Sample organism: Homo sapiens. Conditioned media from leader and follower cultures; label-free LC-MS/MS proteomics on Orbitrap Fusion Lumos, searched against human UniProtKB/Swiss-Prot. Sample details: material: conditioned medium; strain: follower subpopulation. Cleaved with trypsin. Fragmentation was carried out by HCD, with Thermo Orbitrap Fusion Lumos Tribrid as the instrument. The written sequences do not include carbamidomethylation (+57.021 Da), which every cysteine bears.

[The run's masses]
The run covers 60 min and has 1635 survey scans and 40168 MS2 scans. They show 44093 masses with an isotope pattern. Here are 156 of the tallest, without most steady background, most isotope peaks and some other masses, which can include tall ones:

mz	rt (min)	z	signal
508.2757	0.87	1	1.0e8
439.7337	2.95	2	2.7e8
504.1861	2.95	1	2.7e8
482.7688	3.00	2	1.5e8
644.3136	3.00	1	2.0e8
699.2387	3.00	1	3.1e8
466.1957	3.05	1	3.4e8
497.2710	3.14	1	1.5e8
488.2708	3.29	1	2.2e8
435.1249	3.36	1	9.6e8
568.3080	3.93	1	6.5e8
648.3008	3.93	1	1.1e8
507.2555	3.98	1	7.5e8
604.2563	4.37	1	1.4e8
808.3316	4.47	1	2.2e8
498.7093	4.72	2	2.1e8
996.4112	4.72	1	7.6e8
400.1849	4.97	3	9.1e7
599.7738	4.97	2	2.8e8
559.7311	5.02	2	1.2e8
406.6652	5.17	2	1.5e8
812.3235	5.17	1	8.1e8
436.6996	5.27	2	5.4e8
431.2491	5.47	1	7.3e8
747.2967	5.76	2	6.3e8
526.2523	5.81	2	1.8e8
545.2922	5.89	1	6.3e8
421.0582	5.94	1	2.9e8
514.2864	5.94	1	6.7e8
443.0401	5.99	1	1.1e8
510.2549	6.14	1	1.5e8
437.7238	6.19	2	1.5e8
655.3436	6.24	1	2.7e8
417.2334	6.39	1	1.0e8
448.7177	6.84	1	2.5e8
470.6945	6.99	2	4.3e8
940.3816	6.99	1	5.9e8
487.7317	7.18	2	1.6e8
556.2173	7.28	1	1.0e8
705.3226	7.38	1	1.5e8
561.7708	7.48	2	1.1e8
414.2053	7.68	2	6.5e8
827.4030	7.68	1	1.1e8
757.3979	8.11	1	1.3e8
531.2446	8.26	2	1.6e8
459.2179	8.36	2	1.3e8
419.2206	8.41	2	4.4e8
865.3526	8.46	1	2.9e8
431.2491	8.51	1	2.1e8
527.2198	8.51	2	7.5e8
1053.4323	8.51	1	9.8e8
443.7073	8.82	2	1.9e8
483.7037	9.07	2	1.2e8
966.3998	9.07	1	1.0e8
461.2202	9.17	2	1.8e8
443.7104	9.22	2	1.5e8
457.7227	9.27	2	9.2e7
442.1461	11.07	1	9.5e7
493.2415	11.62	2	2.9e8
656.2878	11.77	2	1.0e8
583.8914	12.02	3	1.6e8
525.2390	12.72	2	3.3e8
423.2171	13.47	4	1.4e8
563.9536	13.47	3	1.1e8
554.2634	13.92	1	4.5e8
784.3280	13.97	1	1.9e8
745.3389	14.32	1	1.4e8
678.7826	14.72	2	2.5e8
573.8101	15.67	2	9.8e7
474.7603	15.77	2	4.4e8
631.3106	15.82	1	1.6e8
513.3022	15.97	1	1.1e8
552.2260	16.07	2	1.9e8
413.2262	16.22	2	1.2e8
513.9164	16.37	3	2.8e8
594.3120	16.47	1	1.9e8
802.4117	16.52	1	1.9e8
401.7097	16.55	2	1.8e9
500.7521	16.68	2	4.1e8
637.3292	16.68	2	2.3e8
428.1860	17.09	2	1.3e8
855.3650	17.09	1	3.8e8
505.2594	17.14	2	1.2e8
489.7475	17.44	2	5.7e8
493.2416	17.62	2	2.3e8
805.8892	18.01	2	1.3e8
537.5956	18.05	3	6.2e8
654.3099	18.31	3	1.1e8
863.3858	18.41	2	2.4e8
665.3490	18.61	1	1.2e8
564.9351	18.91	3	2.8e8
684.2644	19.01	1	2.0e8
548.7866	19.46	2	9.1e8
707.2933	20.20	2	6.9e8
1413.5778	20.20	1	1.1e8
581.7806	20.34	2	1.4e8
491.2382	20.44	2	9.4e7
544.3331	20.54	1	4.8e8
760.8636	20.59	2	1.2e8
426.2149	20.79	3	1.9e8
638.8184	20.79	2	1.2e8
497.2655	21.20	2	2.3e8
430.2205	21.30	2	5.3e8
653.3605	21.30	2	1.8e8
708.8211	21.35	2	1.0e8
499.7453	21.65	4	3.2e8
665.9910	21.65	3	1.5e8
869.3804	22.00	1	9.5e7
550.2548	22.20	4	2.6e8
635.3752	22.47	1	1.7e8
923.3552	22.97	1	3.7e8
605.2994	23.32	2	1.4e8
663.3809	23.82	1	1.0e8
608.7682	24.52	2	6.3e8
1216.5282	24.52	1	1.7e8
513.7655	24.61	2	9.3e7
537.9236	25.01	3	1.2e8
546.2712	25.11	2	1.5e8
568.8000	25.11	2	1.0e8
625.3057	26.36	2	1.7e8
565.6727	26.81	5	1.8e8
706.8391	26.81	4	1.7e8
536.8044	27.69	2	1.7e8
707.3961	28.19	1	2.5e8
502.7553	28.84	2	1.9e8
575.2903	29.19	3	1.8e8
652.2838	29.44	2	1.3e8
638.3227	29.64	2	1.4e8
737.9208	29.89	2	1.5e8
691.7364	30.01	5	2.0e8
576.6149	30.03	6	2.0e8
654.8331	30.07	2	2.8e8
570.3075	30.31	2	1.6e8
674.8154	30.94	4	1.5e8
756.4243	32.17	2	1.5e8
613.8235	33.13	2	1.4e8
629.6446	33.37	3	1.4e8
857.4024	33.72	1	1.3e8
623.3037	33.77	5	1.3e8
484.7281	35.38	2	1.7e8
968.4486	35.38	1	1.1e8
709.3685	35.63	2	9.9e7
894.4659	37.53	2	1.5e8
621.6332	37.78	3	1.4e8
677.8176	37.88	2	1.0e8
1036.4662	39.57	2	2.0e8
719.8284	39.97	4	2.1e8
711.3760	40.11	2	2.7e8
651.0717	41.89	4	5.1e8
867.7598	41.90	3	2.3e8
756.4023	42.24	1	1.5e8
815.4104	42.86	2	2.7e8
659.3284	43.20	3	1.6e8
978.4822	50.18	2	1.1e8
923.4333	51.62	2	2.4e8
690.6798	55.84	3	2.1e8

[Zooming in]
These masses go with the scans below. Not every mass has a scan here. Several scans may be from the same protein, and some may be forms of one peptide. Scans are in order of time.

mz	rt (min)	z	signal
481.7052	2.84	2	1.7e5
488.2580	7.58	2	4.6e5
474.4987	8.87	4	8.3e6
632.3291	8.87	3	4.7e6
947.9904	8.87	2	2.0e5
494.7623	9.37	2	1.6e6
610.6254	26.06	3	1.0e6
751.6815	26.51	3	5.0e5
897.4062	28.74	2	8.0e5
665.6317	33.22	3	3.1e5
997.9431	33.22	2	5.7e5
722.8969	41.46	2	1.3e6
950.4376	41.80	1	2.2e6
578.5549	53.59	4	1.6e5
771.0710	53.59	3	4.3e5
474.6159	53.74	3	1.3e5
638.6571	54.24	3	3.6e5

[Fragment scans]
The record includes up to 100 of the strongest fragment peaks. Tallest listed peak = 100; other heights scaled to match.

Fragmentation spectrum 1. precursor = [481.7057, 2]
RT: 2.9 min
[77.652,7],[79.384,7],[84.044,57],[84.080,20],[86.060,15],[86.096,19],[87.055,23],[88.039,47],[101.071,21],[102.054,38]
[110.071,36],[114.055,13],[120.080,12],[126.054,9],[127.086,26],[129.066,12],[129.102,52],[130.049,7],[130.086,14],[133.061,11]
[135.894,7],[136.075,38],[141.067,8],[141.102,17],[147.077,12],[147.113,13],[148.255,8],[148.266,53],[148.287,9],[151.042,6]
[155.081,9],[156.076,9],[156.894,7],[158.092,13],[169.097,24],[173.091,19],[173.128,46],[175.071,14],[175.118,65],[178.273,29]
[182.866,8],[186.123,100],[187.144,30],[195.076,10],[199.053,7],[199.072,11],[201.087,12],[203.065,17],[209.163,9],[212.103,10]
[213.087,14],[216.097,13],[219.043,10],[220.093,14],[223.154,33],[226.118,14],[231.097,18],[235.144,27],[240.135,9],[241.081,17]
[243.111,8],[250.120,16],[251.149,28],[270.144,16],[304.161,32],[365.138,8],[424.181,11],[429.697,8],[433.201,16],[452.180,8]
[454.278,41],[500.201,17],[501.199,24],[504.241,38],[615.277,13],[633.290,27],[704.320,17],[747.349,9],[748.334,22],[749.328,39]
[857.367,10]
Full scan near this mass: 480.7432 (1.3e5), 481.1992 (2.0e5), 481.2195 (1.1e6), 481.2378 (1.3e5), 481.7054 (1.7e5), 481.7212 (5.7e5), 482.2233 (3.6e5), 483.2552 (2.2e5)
Candidate peptides:
1) EEAEAEER	99%
Source protein: Neurosecretory protein VGF (VGF, O15240)
Peaks accounted for:
m/z 175.118: y1
m/z 304.161: y2
m/z 433.201: y3
m/z 504.241: y4
m/z 704.320: y6
m/z 158.092: y1-NH3
m/z 615.277: y5-H2O
m/z 241.081: b2-H2O
m/z 102.054: a1
m/z 231.097: a2
m/z 84.044: E-H2O immonium

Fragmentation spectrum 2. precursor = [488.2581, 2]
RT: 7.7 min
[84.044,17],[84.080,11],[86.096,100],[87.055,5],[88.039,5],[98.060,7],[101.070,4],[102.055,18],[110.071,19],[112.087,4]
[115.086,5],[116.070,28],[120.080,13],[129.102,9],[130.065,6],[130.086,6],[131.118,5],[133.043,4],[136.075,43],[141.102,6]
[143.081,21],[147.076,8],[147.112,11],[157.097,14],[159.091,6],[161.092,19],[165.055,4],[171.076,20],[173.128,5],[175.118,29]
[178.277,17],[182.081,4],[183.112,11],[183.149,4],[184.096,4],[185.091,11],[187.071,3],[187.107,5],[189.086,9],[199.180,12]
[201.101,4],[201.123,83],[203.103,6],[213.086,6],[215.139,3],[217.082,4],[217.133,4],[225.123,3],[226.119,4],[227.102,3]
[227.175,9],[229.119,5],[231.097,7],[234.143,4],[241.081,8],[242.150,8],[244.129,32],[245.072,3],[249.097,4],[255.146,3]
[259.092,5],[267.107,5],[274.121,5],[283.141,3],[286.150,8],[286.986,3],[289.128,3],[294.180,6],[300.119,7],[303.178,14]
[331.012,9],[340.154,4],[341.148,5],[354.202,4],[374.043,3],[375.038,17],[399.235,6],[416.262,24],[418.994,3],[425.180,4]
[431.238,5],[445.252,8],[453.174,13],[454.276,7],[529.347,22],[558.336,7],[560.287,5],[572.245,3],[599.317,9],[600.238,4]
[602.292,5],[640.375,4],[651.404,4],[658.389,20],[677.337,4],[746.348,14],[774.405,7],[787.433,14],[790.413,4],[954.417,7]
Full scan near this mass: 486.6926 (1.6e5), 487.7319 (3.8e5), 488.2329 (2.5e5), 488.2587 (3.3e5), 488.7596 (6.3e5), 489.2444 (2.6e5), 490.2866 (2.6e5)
Candidate peptides:
1) STEEIIQR	99%
Source protein: 26S proteasome regulatory subunit 6A (PSMC3, P17980)
Peaks accounted for:
m/z 175.118: y1
m/z 303.178: y2
m/z 416.262: y3
m/z 529.347: y4
m/z 658.389: y5
m/z 787.433: y6
m/z 189.086: b2
m/z 286.150: y2-NH3
m/z 399.235: y3-NH3
m/z 640.375: y5-H2O
m/z 171.076: b2-H2O
m/z 300.119: b3-H2O
m/z 161.092: a2
m/z 84.044: E-H2O immonium
m/z 86.096: L/I immonium
m/z 101.070: Q immonium
m/z 102.055: E immonium
m/z 112.087: R-NH3 immonium

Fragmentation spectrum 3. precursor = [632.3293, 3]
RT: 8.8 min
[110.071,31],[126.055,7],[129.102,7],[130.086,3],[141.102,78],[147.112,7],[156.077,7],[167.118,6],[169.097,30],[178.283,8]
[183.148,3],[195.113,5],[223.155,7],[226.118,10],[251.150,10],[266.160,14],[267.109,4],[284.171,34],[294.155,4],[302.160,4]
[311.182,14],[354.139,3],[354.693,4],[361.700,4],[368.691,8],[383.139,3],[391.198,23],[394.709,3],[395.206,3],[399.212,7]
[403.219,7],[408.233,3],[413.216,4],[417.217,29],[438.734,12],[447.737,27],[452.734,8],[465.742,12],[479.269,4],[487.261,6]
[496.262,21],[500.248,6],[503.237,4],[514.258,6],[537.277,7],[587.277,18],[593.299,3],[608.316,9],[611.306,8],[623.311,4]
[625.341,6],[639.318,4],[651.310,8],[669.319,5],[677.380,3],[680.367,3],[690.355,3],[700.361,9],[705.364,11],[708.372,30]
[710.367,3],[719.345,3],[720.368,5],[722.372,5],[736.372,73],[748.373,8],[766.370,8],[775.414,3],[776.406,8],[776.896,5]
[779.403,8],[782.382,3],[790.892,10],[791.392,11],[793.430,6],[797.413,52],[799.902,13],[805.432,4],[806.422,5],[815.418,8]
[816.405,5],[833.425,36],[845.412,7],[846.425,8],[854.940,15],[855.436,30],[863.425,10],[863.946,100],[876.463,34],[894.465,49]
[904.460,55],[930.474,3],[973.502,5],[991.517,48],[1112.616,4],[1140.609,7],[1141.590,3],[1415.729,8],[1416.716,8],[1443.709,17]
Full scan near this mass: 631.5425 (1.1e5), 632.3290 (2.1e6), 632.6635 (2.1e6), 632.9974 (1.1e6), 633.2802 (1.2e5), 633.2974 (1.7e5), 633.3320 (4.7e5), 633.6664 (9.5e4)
Candidate peptides:
1) APPGRPEAQPPPLSSEHK	99%
Source protein: Neurosecretory protein VGF (VGF, O15240)
Peaks accounted for:
m/z 147.112: y1
m/z 284.171: y2
m/z 413.216: y3
m/z 500.248: y4
m/z 587.277: y5
m/z 700.361: y6
m/z 797.413: y7
m/z 399.212: y7++
m/z 894.465: y8
m/z 447.737: y8++
m/z 991.517: y9
m/z 496.262: y9++
m/z 1416.716: y13
m/z 815.418: y15++
m/z 863.946: y16++
m/z 169.097: b2
m/z 479.269: b5
m/z 705.364: b7
m/z 776.406: b8
m/z 904.460: b9
m/z 452.734: b9++
m/z 129.102: y1-H2O
m/z 130.086: y1-NH3
m/z 266.160: y2-H2O
m/z 395.206: y3-H2O
m/z 779.403: y7-H2O
m/z 876.463: y8-H2O
m/z 438.734: y8-H2O++
m/z 973.502: y9-H2O
m/z 487.261: y9-H2O++
m/z 854.940: y16-H2O++
m/z 855.436: y16-NH3++
m/z 141.102: a2
m/z 167.118: internal PP-CO
m/z 195.113: internal PP
m/z 226.118: internal QP
m/z 267.109: internal EH
m/z 311.182: internal PGR
m/z 354.139: internal SEH
m/z 408.233: internal PPGR
m/z 537.277: internal PGRPE
m/z 608.316: internal PGRPEA
m/z 611.306: internal PPLSSE
m/z 651.310: internal PLSSEH
m/z 110.071: H immonium

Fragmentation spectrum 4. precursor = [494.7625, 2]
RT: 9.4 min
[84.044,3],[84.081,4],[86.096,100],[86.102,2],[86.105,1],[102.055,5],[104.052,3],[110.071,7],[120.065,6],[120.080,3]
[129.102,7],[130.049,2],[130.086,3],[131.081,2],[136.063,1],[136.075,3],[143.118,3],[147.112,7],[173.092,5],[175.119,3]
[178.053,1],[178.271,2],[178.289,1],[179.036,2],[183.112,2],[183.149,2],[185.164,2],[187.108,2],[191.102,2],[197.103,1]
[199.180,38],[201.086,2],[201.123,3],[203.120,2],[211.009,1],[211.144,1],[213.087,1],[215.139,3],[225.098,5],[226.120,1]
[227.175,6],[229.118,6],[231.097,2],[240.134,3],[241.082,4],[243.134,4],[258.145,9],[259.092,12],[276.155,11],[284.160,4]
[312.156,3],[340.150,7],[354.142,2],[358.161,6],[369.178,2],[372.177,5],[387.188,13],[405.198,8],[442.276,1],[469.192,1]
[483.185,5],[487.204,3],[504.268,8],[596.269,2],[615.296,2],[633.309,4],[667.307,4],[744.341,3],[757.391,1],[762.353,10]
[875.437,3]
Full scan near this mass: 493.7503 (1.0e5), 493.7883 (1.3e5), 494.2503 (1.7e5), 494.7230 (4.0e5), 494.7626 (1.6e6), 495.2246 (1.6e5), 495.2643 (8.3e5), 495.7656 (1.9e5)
Candidate peptides:
1) IIEEVEEK	99%
Source protein: Neurosecretory protein VGF (VGF, O15240)
Peaks accounted for:
m/z 147.112: y1
m/z 276.155: y2
m/z 405.198: y3
m/z 504.268: y4
m/z 633.309: y5
m/z 762.353: y6
m/z 875.437: y7
m/z 227.175: b2
m/z 129.102: y1-H2O
m/z 130.086: y1-NH3
m/z 258.145: y2-H2O
m/z 387.188: y3-H2O
m/z 615.296: y5-H2O
m/z 744.341: y6-H2O
m/z 199.180: a2
m/z 201.123: internal EV-CO
m/z 215.139: internal IE-CO
m/z 229.118: internal EV
m/z 231.097: internal EE-CO
m/z 241.082: internal EE-H2O
m/z 243.134: internal IE
m/z 259.092: internal EE
m/z 340.150: internal EEV-H2O
m/z 358.161: internal EEV
m/z 372.177: internal IEE
m/z 487.204: internal EEVE
m/z 84.044: E-H2O immonium
m/z 84.081: K-NH3 immonium
m/z 86.096: L/I immonium
m/z 102.055: E immonium

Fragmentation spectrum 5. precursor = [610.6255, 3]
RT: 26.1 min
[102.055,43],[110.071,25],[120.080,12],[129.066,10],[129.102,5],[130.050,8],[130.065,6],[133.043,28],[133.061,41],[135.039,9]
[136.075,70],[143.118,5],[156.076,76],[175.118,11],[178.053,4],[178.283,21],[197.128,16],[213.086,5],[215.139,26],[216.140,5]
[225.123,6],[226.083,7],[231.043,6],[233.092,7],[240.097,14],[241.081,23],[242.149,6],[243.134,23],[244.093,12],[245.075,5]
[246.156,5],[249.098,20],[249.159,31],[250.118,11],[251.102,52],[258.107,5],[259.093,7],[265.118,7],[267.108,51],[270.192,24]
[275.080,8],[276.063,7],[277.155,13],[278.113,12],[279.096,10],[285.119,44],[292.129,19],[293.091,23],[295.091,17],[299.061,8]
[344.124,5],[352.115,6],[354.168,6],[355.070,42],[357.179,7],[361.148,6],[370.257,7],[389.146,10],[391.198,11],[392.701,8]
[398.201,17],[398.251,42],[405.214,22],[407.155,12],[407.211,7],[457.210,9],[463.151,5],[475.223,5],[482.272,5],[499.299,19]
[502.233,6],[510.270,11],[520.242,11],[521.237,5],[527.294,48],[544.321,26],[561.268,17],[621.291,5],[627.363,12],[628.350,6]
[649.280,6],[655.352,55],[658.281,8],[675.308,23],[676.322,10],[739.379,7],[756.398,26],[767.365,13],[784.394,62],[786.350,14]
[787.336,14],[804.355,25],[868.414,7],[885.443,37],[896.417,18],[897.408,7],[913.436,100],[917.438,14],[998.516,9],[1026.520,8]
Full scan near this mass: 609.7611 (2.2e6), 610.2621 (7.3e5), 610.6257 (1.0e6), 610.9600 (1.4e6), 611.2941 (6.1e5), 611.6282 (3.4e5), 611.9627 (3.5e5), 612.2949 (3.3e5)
Candidate peptides:
1) RLQEQEELENYIEH	99%
Source protein: Neurosecretory protein VGF (VGF, O15240)
Peaks accounted for:
m/z 156.076: y1
m/z 285.119: y2
m/z 398.201: y3
m/z 561.268: y4
m/z 675.308: y5
m/z 804.355: y6
m/z 917.438: y7
m/z 270.192: b2
m/z 398.251: b3
m/z 527.294: b4
m/z 655.352: b5
m/z 784.394: b6
m/z 392.701: b6++
m/z 913.436: b7
m/z 1026.520: b8
m/z 267.108: y2-H2O
m/z 658.281: y5-NH3
m/z 510.270: b4-NH3
m/z 767.365: b6-NH3
m/z 896.417: b7-NH3
m/z 370.257: a3
m/z 499.299: a4
m/z 756.398: a6
m/z 885.443: a7
m/z 215.139: internal EL-CO
m/z 225.123: internal EL-H2O
m/z 226.083: internal EN-H2O
m/z 240.097: internal QE-H2O
m/z 241.081: internal EE-H2O
m/z 242.149: internal LQ
m/z 243.134: internal EL
m/z 244.093: internal EN
m/z 249.159: internal YI-CO
m/z 250.118: internal NY-CO
m/z 258.107: internal QE
m/z 259.093: internal EE
m/z 277.155: internal YI
m/z 278.113: internal NY
m/z 357.179: internal LEN
m/z 389.146: internal ENY-H2O
m/z 391.198: internal NYI
m/z 407.155: internal ENY
m/z 520.242: internal LENY
m/z 102.055: E immonium
m/z 110.071: H immonium
m/z 136.075: Y immonium
m/z 216.140: internal EL-CO iso1

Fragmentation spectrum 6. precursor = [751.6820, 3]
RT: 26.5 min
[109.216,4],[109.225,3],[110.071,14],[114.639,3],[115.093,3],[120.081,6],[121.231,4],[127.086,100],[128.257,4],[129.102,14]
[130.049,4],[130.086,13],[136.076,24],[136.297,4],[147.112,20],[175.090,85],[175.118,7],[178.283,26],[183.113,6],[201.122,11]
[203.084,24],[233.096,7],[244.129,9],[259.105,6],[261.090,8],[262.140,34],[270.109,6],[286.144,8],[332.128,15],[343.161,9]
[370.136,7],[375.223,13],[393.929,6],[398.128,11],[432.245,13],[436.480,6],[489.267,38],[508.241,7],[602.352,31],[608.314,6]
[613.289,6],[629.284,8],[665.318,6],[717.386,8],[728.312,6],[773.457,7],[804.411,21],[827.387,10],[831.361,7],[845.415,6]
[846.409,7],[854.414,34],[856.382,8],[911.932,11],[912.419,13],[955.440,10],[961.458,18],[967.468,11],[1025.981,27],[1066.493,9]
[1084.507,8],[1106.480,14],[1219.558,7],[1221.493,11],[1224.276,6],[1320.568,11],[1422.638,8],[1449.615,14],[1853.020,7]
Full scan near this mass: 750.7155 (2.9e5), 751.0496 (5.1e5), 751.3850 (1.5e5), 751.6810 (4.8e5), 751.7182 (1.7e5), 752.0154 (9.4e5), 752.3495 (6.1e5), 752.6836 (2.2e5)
Candidate peptides:
1) AMEVDERPTEQYSDIGGLDK	99%
Source protein: 26S proteasome regulatory subunit 6A (PSMC3, P17980)
Peaks accounted for:
m/z 147.112: y1
m/z 262.140: y2
m/z 375.223: y3
m/z 432.245: y4
m/z 489.267: y5
m/z 602.352: y6
m/z 717.386: y7
m/z 804.411: y8
m/z 967.468: y9
m/z 854.414: y15++
m/z 911.932: y16++
m/z 961.458: y17++
m/z 1025.981: y18++
m/z 203.084: b2
m/z 332.128: b3
m/z 831.361: b7
m/z 1449.615: b12
m/z 129.102: y1-H2O
m/z 130.086: y1-NH3
m/z 244.129: y2-H2O
m/z 845.415: y15-H2O++
m/z 175.090: a2
m/z 233.096: internal ME-CO
m/z 261.090: internal ME
m/z 343.161: internal DIGG
m/z 136.076: Y immonium

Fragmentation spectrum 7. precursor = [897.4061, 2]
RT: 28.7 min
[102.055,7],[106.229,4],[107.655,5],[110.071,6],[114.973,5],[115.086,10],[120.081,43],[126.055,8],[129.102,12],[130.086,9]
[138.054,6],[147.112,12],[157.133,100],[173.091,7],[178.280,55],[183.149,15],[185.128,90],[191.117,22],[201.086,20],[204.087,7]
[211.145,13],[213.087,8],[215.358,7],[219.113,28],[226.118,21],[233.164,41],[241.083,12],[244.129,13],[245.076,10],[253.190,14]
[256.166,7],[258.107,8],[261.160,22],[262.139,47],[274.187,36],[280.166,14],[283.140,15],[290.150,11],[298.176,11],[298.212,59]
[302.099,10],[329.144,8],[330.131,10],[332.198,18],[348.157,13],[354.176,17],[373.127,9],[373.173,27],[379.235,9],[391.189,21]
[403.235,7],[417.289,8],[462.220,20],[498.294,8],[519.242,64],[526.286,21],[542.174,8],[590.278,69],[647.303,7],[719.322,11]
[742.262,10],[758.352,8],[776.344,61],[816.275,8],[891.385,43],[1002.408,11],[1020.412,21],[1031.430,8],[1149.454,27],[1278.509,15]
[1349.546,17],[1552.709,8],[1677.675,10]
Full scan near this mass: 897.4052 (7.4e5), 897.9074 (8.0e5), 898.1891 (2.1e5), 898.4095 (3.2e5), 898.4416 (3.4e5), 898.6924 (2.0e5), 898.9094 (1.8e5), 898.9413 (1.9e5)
Candidate peptides:
1) ALLFAEEEDGEAGAEDK	99%
Source protein: Neurosecretory protein VGF (VGF, O15240)
Peaks accounted for:
m/z 147.112: y1
m/z 262.139: y2
m/z 462.220: y4
m/z 519.242: y5
m/z 590.278: y6
m/z 719.322: y7
m/z 776.344: y8
m/z 1020.412: y10
m/z 1149.454: y11
m/z 1278.509: y12
m/z 1349.546: y13
m/z 185.128: b2
m/z 298.212: b3
m/z 129.102: y1-H2O
m/z 130.086: y1-NH3
m/z 244.129: y2-H2O
m/z 373.173: y3-H2O
m/z 1002.408: y10-H2O
m/z 157.133: a2
m/z 173.091: internal AE-CO
m/z 191.117: internal FA-CO
m/z 201.086: internal AE
m/z 219.113: internal FA
m/z 233.164: internal LF-CO
m/z 245.076: internal ED
m/z 258.107: internal GEA
m/z 261.160: internal LF
m/z 302.099: internal EDG
m/z 329.144: internal EAGA
m/z 330.131: internal AEE
m/z 332.198: internal LFA
m/z 348.157: internal FAE
m/z 102.055: E immonium
m/z 120.081: F immonium

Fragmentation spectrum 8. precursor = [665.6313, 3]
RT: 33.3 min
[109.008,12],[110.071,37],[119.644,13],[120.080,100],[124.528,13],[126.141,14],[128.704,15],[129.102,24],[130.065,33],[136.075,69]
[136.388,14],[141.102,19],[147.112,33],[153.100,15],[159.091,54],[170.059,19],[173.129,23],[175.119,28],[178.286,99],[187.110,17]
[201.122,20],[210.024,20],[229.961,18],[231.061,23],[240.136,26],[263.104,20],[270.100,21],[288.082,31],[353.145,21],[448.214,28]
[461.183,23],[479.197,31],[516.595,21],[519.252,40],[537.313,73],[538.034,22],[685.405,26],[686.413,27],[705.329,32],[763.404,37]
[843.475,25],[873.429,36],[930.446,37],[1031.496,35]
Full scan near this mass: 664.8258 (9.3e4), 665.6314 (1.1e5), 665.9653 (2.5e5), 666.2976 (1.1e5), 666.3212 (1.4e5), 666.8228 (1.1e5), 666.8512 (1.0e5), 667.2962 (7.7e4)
Candidate peptides:
1) DDGISFSNQTGPAWAGSER	99%
Source protein: Eukaryotic translation initiation factor 2 subunit 2 (EIF2S2, P20042)
Peaks accounted for:
m/z 175.119: y1
m/z 448.214: y4
m/z 519.252: y5
m/z 705.329: y6
m/z 873.429: y8
m/z 930.446: y9
m/z 1031.496: y10
m/z 231.061: b2
m/z 288.082: b3
m/z 120.080: F immonium
m/z 159.091: W immonium

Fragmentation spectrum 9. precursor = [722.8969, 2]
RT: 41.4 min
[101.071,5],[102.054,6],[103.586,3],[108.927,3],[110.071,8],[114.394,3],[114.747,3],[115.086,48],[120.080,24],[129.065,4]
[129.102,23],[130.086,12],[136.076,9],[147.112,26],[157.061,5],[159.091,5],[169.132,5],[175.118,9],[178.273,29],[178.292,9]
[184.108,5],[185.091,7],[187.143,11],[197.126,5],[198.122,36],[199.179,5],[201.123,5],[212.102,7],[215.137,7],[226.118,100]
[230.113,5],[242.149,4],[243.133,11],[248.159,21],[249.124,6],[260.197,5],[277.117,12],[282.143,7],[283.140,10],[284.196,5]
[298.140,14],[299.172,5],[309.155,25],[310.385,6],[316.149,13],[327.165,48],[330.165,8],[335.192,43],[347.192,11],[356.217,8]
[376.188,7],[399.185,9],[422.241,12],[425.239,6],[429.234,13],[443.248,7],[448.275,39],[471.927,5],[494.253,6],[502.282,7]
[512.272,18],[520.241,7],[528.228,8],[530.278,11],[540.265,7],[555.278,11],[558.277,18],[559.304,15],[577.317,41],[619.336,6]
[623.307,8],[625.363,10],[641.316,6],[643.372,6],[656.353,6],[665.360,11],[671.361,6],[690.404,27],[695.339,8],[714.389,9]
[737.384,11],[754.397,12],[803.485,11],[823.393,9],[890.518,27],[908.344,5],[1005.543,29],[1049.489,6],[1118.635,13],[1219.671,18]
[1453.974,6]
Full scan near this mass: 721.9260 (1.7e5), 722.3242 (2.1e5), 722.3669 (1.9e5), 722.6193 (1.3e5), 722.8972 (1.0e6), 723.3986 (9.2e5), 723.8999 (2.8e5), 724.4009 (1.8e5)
Candidate peptides:
1) PQTIDSLIELSTK	99%
Source protein: Neurosecretory protein VGF (VGF, O15240)
Peaks accounted for:
m/z 147.112: y1
m/z 248.159: y2
m/z 335.192: y3
m/z 448.275: y4
m/z 577.317: y5
m/z 690.404: y6
m/z 803.485: y7
m/z 890.518: y8
m/z 1005.543: y9
m/z 1118.635: y10
m/z 1219.671: y11
m/z 226.118: b2
m/z 327.165: b3
m/z 555.278: b5
m/z 129.102: y1-H2O
m/z 130.086: y1-NH3
m/z 559.304: y5-H2O
m/z 665.360: y12-H2O++
m/z 309.155: b3-H2O
m/z 422.241: b4-H2O
m/z 737.384: b7-H2O
m/z 198.122: a2
m/z 299.172: a3
m/z 714.389: prec-NH3++
m/z 187.143: internal TI-CO
m/z 197.126: internal TI-H2O
m/z 201.123: internal SL
m/z 212.102: internal QT-H2O
m/z 215.137: internal TI
m/z 230.113: internal QT
m/z 243.133: internal IE
m/z 298.140: internal IDS-H2O
m/z 316.149: internal IDS
m/z 330.165: internal TID
m/z 356.217: internal LIE
m/z 429.234: internal IDSL
m/z 443.248: internal SLIE
m/z 101.071: Q immonium
m/z 102.054: E immonium

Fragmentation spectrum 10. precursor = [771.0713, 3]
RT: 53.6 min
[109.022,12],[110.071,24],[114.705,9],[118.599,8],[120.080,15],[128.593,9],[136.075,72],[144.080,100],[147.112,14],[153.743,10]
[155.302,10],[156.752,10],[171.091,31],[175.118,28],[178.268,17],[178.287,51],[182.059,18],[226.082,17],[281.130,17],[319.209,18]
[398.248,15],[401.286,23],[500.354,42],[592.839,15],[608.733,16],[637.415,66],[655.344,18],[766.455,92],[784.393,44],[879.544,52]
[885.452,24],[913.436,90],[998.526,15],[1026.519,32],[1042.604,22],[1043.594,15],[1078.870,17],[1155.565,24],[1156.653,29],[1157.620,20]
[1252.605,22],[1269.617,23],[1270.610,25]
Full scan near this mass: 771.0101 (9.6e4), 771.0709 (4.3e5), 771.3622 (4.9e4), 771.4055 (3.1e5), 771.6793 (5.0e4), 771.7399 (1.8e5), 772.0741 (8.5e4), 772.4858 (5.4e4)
Relative to scan 5, this peptide measures about 481.34 Da heavier. Recurring here: scan 5's b3, b5, b6, b7 and b8. Shifted by that mass: scan 5's y1 to 637.415 (y5 here), y2 to 766.455 (y6 here), y3 to 879.544 (y7 here), y4 to 1042.604 (y8 here), y5 to 1156.653 (y9 here).
Candidate peptides:
1) RLQEQEELENYIEHVLLR	99%
Source protein: Neurosecretory protein VGF (VGF, O15240)
Peaks accounted for:
m/z 175.118: y1
m/z 401.286: y3
m/z 500.354: y4
m/z 637.415: y5
m/z 319.209: y5++
m/z 766.455: y6
m/z 879.544: y7
m/z 1042.604: y8
m/z 1156.653: y9
m/z 398.248: b3
m/z 655.344: b5
m/z 784.393: b6
m/z 913.436: b7
m/z 1026.519: b8
m/z 1155.565: b9
m/z 1269.617: b10
m/z 998.526: a8
m/z 110.071: H immonium
m/z 136.075: Y immonium
m/z 1270.610: b10 iso1

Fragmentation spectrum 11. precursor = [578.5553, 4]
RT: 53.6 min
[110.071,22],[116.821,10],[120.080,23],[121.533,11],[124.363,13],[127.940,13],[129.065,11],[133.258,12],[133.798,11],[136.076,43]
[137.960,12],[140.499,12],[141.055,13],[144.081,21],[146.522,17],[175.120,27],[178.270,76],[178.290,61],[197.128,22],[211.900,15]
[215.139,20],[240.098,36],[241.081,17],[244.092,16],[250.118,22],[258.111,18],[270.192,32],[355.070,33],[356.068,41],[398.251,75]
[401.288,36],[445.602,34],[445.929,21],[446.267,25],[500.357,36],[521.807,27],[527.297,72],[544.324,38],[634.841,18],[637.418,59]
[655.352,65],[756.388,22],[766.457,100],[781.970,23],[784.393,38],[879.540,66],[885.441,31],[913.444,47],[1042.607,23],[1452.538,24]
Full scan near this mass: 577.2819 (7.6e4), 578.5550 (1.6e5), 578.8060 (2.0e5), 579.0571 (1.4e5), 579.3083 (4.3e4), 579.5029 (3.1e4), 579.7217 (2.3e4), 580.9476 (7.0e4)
Same neutral mass as scan 10, at another charge and at about the same time. Recurring here: that scan's b7, y1, y3, y4, y5, y6, y7 and y8.
Candidate peptides:
1) RLQEQEELENYIEHVLLR	99%
Source protein: Neurosecretory protein VGF (VGF, O15240)
Peaks accounted for:
m/z 175.120: y1
m/z 401.288: y3
m/z 500.357: y4
m/z 637.418: y5
m/z 766.457: y6
m/z 879.540: y7
m/z 1042.607: y8
m/z 521.807: y8++
m/z 270.192: b2
m/z 398.251: b3
m/z 527.297: b4
m/z 655.352: b5
m/z 784.393: b6
m/z 913.444: b7
m/z 634.841: y10-NH3++
m/z 885.441: a7
m/z 240.098: internal QE-H2O
m/z 244.092: internal EN
m/z 258.111: internal QE
m/z 110.071: H immonium
m/z 136.076: Y immonium

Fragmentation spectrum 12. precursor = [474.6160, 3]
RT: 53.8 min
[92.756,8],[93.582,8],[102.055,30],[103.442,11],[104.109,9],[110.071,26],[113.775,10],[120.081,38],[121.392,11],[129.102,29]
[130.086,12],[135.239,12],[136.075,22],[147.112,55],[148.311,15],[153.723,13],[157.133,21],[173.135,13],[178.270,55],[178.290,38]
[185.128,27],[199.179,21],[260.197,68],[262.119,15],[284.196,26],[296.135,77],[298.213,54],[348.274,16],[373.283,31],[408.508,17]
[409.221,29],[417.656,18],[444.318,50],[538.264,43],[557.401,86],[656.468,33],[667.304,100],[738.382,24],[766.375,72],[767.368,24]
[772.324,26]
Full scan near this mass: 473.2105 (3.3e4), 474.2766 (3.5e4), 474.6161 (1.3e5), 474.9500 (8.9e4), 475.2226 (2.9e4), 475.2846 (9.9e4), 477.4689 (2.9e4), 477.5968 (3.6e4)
Candidate peptides:
1) TGHLEEVVLALLK	99%
Source protein: Annexin A1 (ANXA1, P04083)
Peaks accounted for:
m/z 147.112: y1
m/z 260.197: y2
m/z 373.283: y3
m/z 444.318: y4
m/z 557.401: y5
m/z 656.468: y6
m/z 296.135: b3
m/z 409.221: b4
m/z 538.264: b5
m/z 667.304: b6
m/z 766.375: b7
m/z 129.102: y1-H2O
m/z 130.086: y1-NH3
m/z 738.382: a7
m/z 157.133: internal LA-CO
m/z 185.128: internal LA
m/z 284.196: internal VLA
m/z 298.213: internal LAL
m/z 102.055: E immonium
m/z 110.071: H immonium

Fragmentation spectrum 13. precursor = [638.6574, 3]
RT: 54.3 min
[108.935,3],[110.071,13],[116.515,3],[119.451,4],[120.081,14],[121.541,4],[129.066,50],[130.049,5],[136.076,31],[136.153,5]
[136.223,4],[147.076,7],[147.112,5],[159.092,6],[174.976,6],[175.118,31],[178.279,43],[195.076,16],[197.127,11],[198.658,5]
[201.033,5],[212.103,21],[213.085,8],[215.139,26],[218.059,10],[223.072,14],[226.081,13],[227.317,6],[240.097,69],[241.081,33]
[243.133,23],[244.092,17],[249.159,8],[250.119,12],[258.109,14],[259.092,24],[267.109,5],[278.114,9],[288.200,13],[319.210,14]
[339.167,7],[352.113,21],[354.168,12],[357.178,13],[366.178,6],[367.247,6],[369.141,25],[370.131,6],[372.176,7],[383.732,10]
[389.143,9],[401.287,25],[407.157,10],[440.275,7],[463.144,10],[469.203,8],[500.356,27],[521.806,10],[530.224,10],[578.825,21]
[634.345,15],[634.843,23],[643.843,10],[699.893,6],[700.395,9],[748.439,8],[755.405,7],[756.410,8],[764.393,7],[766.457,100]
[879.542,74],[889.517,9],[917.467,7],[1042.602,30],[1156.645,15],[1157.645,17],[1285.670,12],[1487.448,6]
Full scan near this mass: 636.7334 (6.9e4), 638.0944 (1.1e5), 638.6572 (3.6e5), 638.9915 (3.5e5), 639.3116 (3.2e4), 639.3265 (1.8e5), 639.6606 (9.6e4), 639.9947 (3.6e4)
Relative to scan 10, the neutral mass is about 397.24 Da lighter. Recurring here: scan 10's y1, y3, y4, y5++, y6, y7, y8 and y9. Moved by the same mass: scan 10's b5 to 258.109 (b2 here).
Candidate peptides:
1) EQEELENYIEHVLLR	99%
Source protein: Neurosecretory protein VGF (VGF, O15240)
Peaks accounted for:
m/z 175.118: y1
m/z 288.200: y2
m/z 401.287: y3
m/z 500.356: y4
m/z 319.210: y5++
m/z 766.457: y6
m/z 383.732: y6++
m/z 879.542: y7
m/z 440.275: y7++
m/z 1042.602: y8
m/z 521.806: y8++
m/z 1156.645: y9
m/z 578.825: y9++
m/z 699.893: y11++
m/z 258.109: b2
m/z 748.439: y6-H2O
m/z 634.345: y10-H2O++
m/z 634.843: y10-NH3++
m/z 755.405: y12-H2O++
m/z 240.097: b2-H2O
m/z 241.081: b2-NH3
m/z 369.141: b3-H2O
m/z 215.139: internal EL-CO
m/z 226.081: internal EN-H2O
m/z 243.133: internal EL
m/z 244.092: internal EN
m/z 250.119: internal NY-CO
m/z 259.092: internal EE
m/z 267.109: internal EH
m/z 278.114: internal NY
m/z 339.167: internal LEN-H2O
m/z 354.168: internal EEL-H2O
m/z 357.178: internal LEN
m/z 366.178: internal EHV
m/z 372.176: internal EEL
m/z 389.143: internal ENY-H2O
m/z 407.157: internal ENY
m/z 110.071: H immonium
m/z 136.076: Y immonium
m/z 700.395: y11++ iso1
m/z 1157.645: y9 iso1

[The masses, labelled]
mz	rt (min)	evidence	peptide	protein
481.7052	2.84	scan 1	EEAEAEER	VGF
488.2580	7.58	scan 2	STEEIIQR	PSMC3
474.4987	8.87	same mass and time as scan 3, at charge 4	APPGRPEAQPPPLSSEHK	VGF
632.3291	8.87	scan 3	APPGRPEAQPPPLSSEHK	VGF
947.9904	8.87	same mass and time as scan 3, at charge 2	APPGRPEAQPPPLSSEHK	VGF
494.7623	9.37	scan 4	IIEEVEEK	VGF
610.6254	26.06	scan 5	RLQEQEELENYIEH	VGF
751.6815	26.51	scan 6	AMEVDERPTEQYSDIGGLDK	PSMC3
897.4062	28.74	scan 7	ALLFAEEEDGEAGAEDK	VGF
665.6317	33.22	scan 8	DDGISFSNQTGPAWAGSER	EIF2S2
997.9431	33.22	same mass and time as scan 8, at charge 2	DDGISFSNQTGPAWAGSER	EIF2S2
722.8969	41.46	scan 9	PQTIDSLIELSTK	VGF
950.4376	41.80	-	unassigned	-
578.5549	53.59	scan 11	RLQEQEELENYIEHVLLR	VGF
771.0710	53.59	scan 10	RLQEQEELENYIEHVLLR	VGF
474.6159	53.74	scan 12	TGHLEEVVLALLK	ANXA1
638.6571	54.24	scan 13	EQEELENYIEHVLLR	VGF

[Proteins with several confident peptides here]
- Scans 1, 3, 4, 5, 7, 9, 10, 11 and 13: 8 peptides of Neurosecretory protein VGF (VGF, O15240). These scans cover residues 23-40, 402-418, 449-461, 472-479 and 588-613 of its 615 residues.
- Scans 2 and 6: 2 peptides of 26S proteasome regulatory subunit 6A (PSMC3, P17980). These scans cover residues 37-44 and 174-193 of its 439 residues.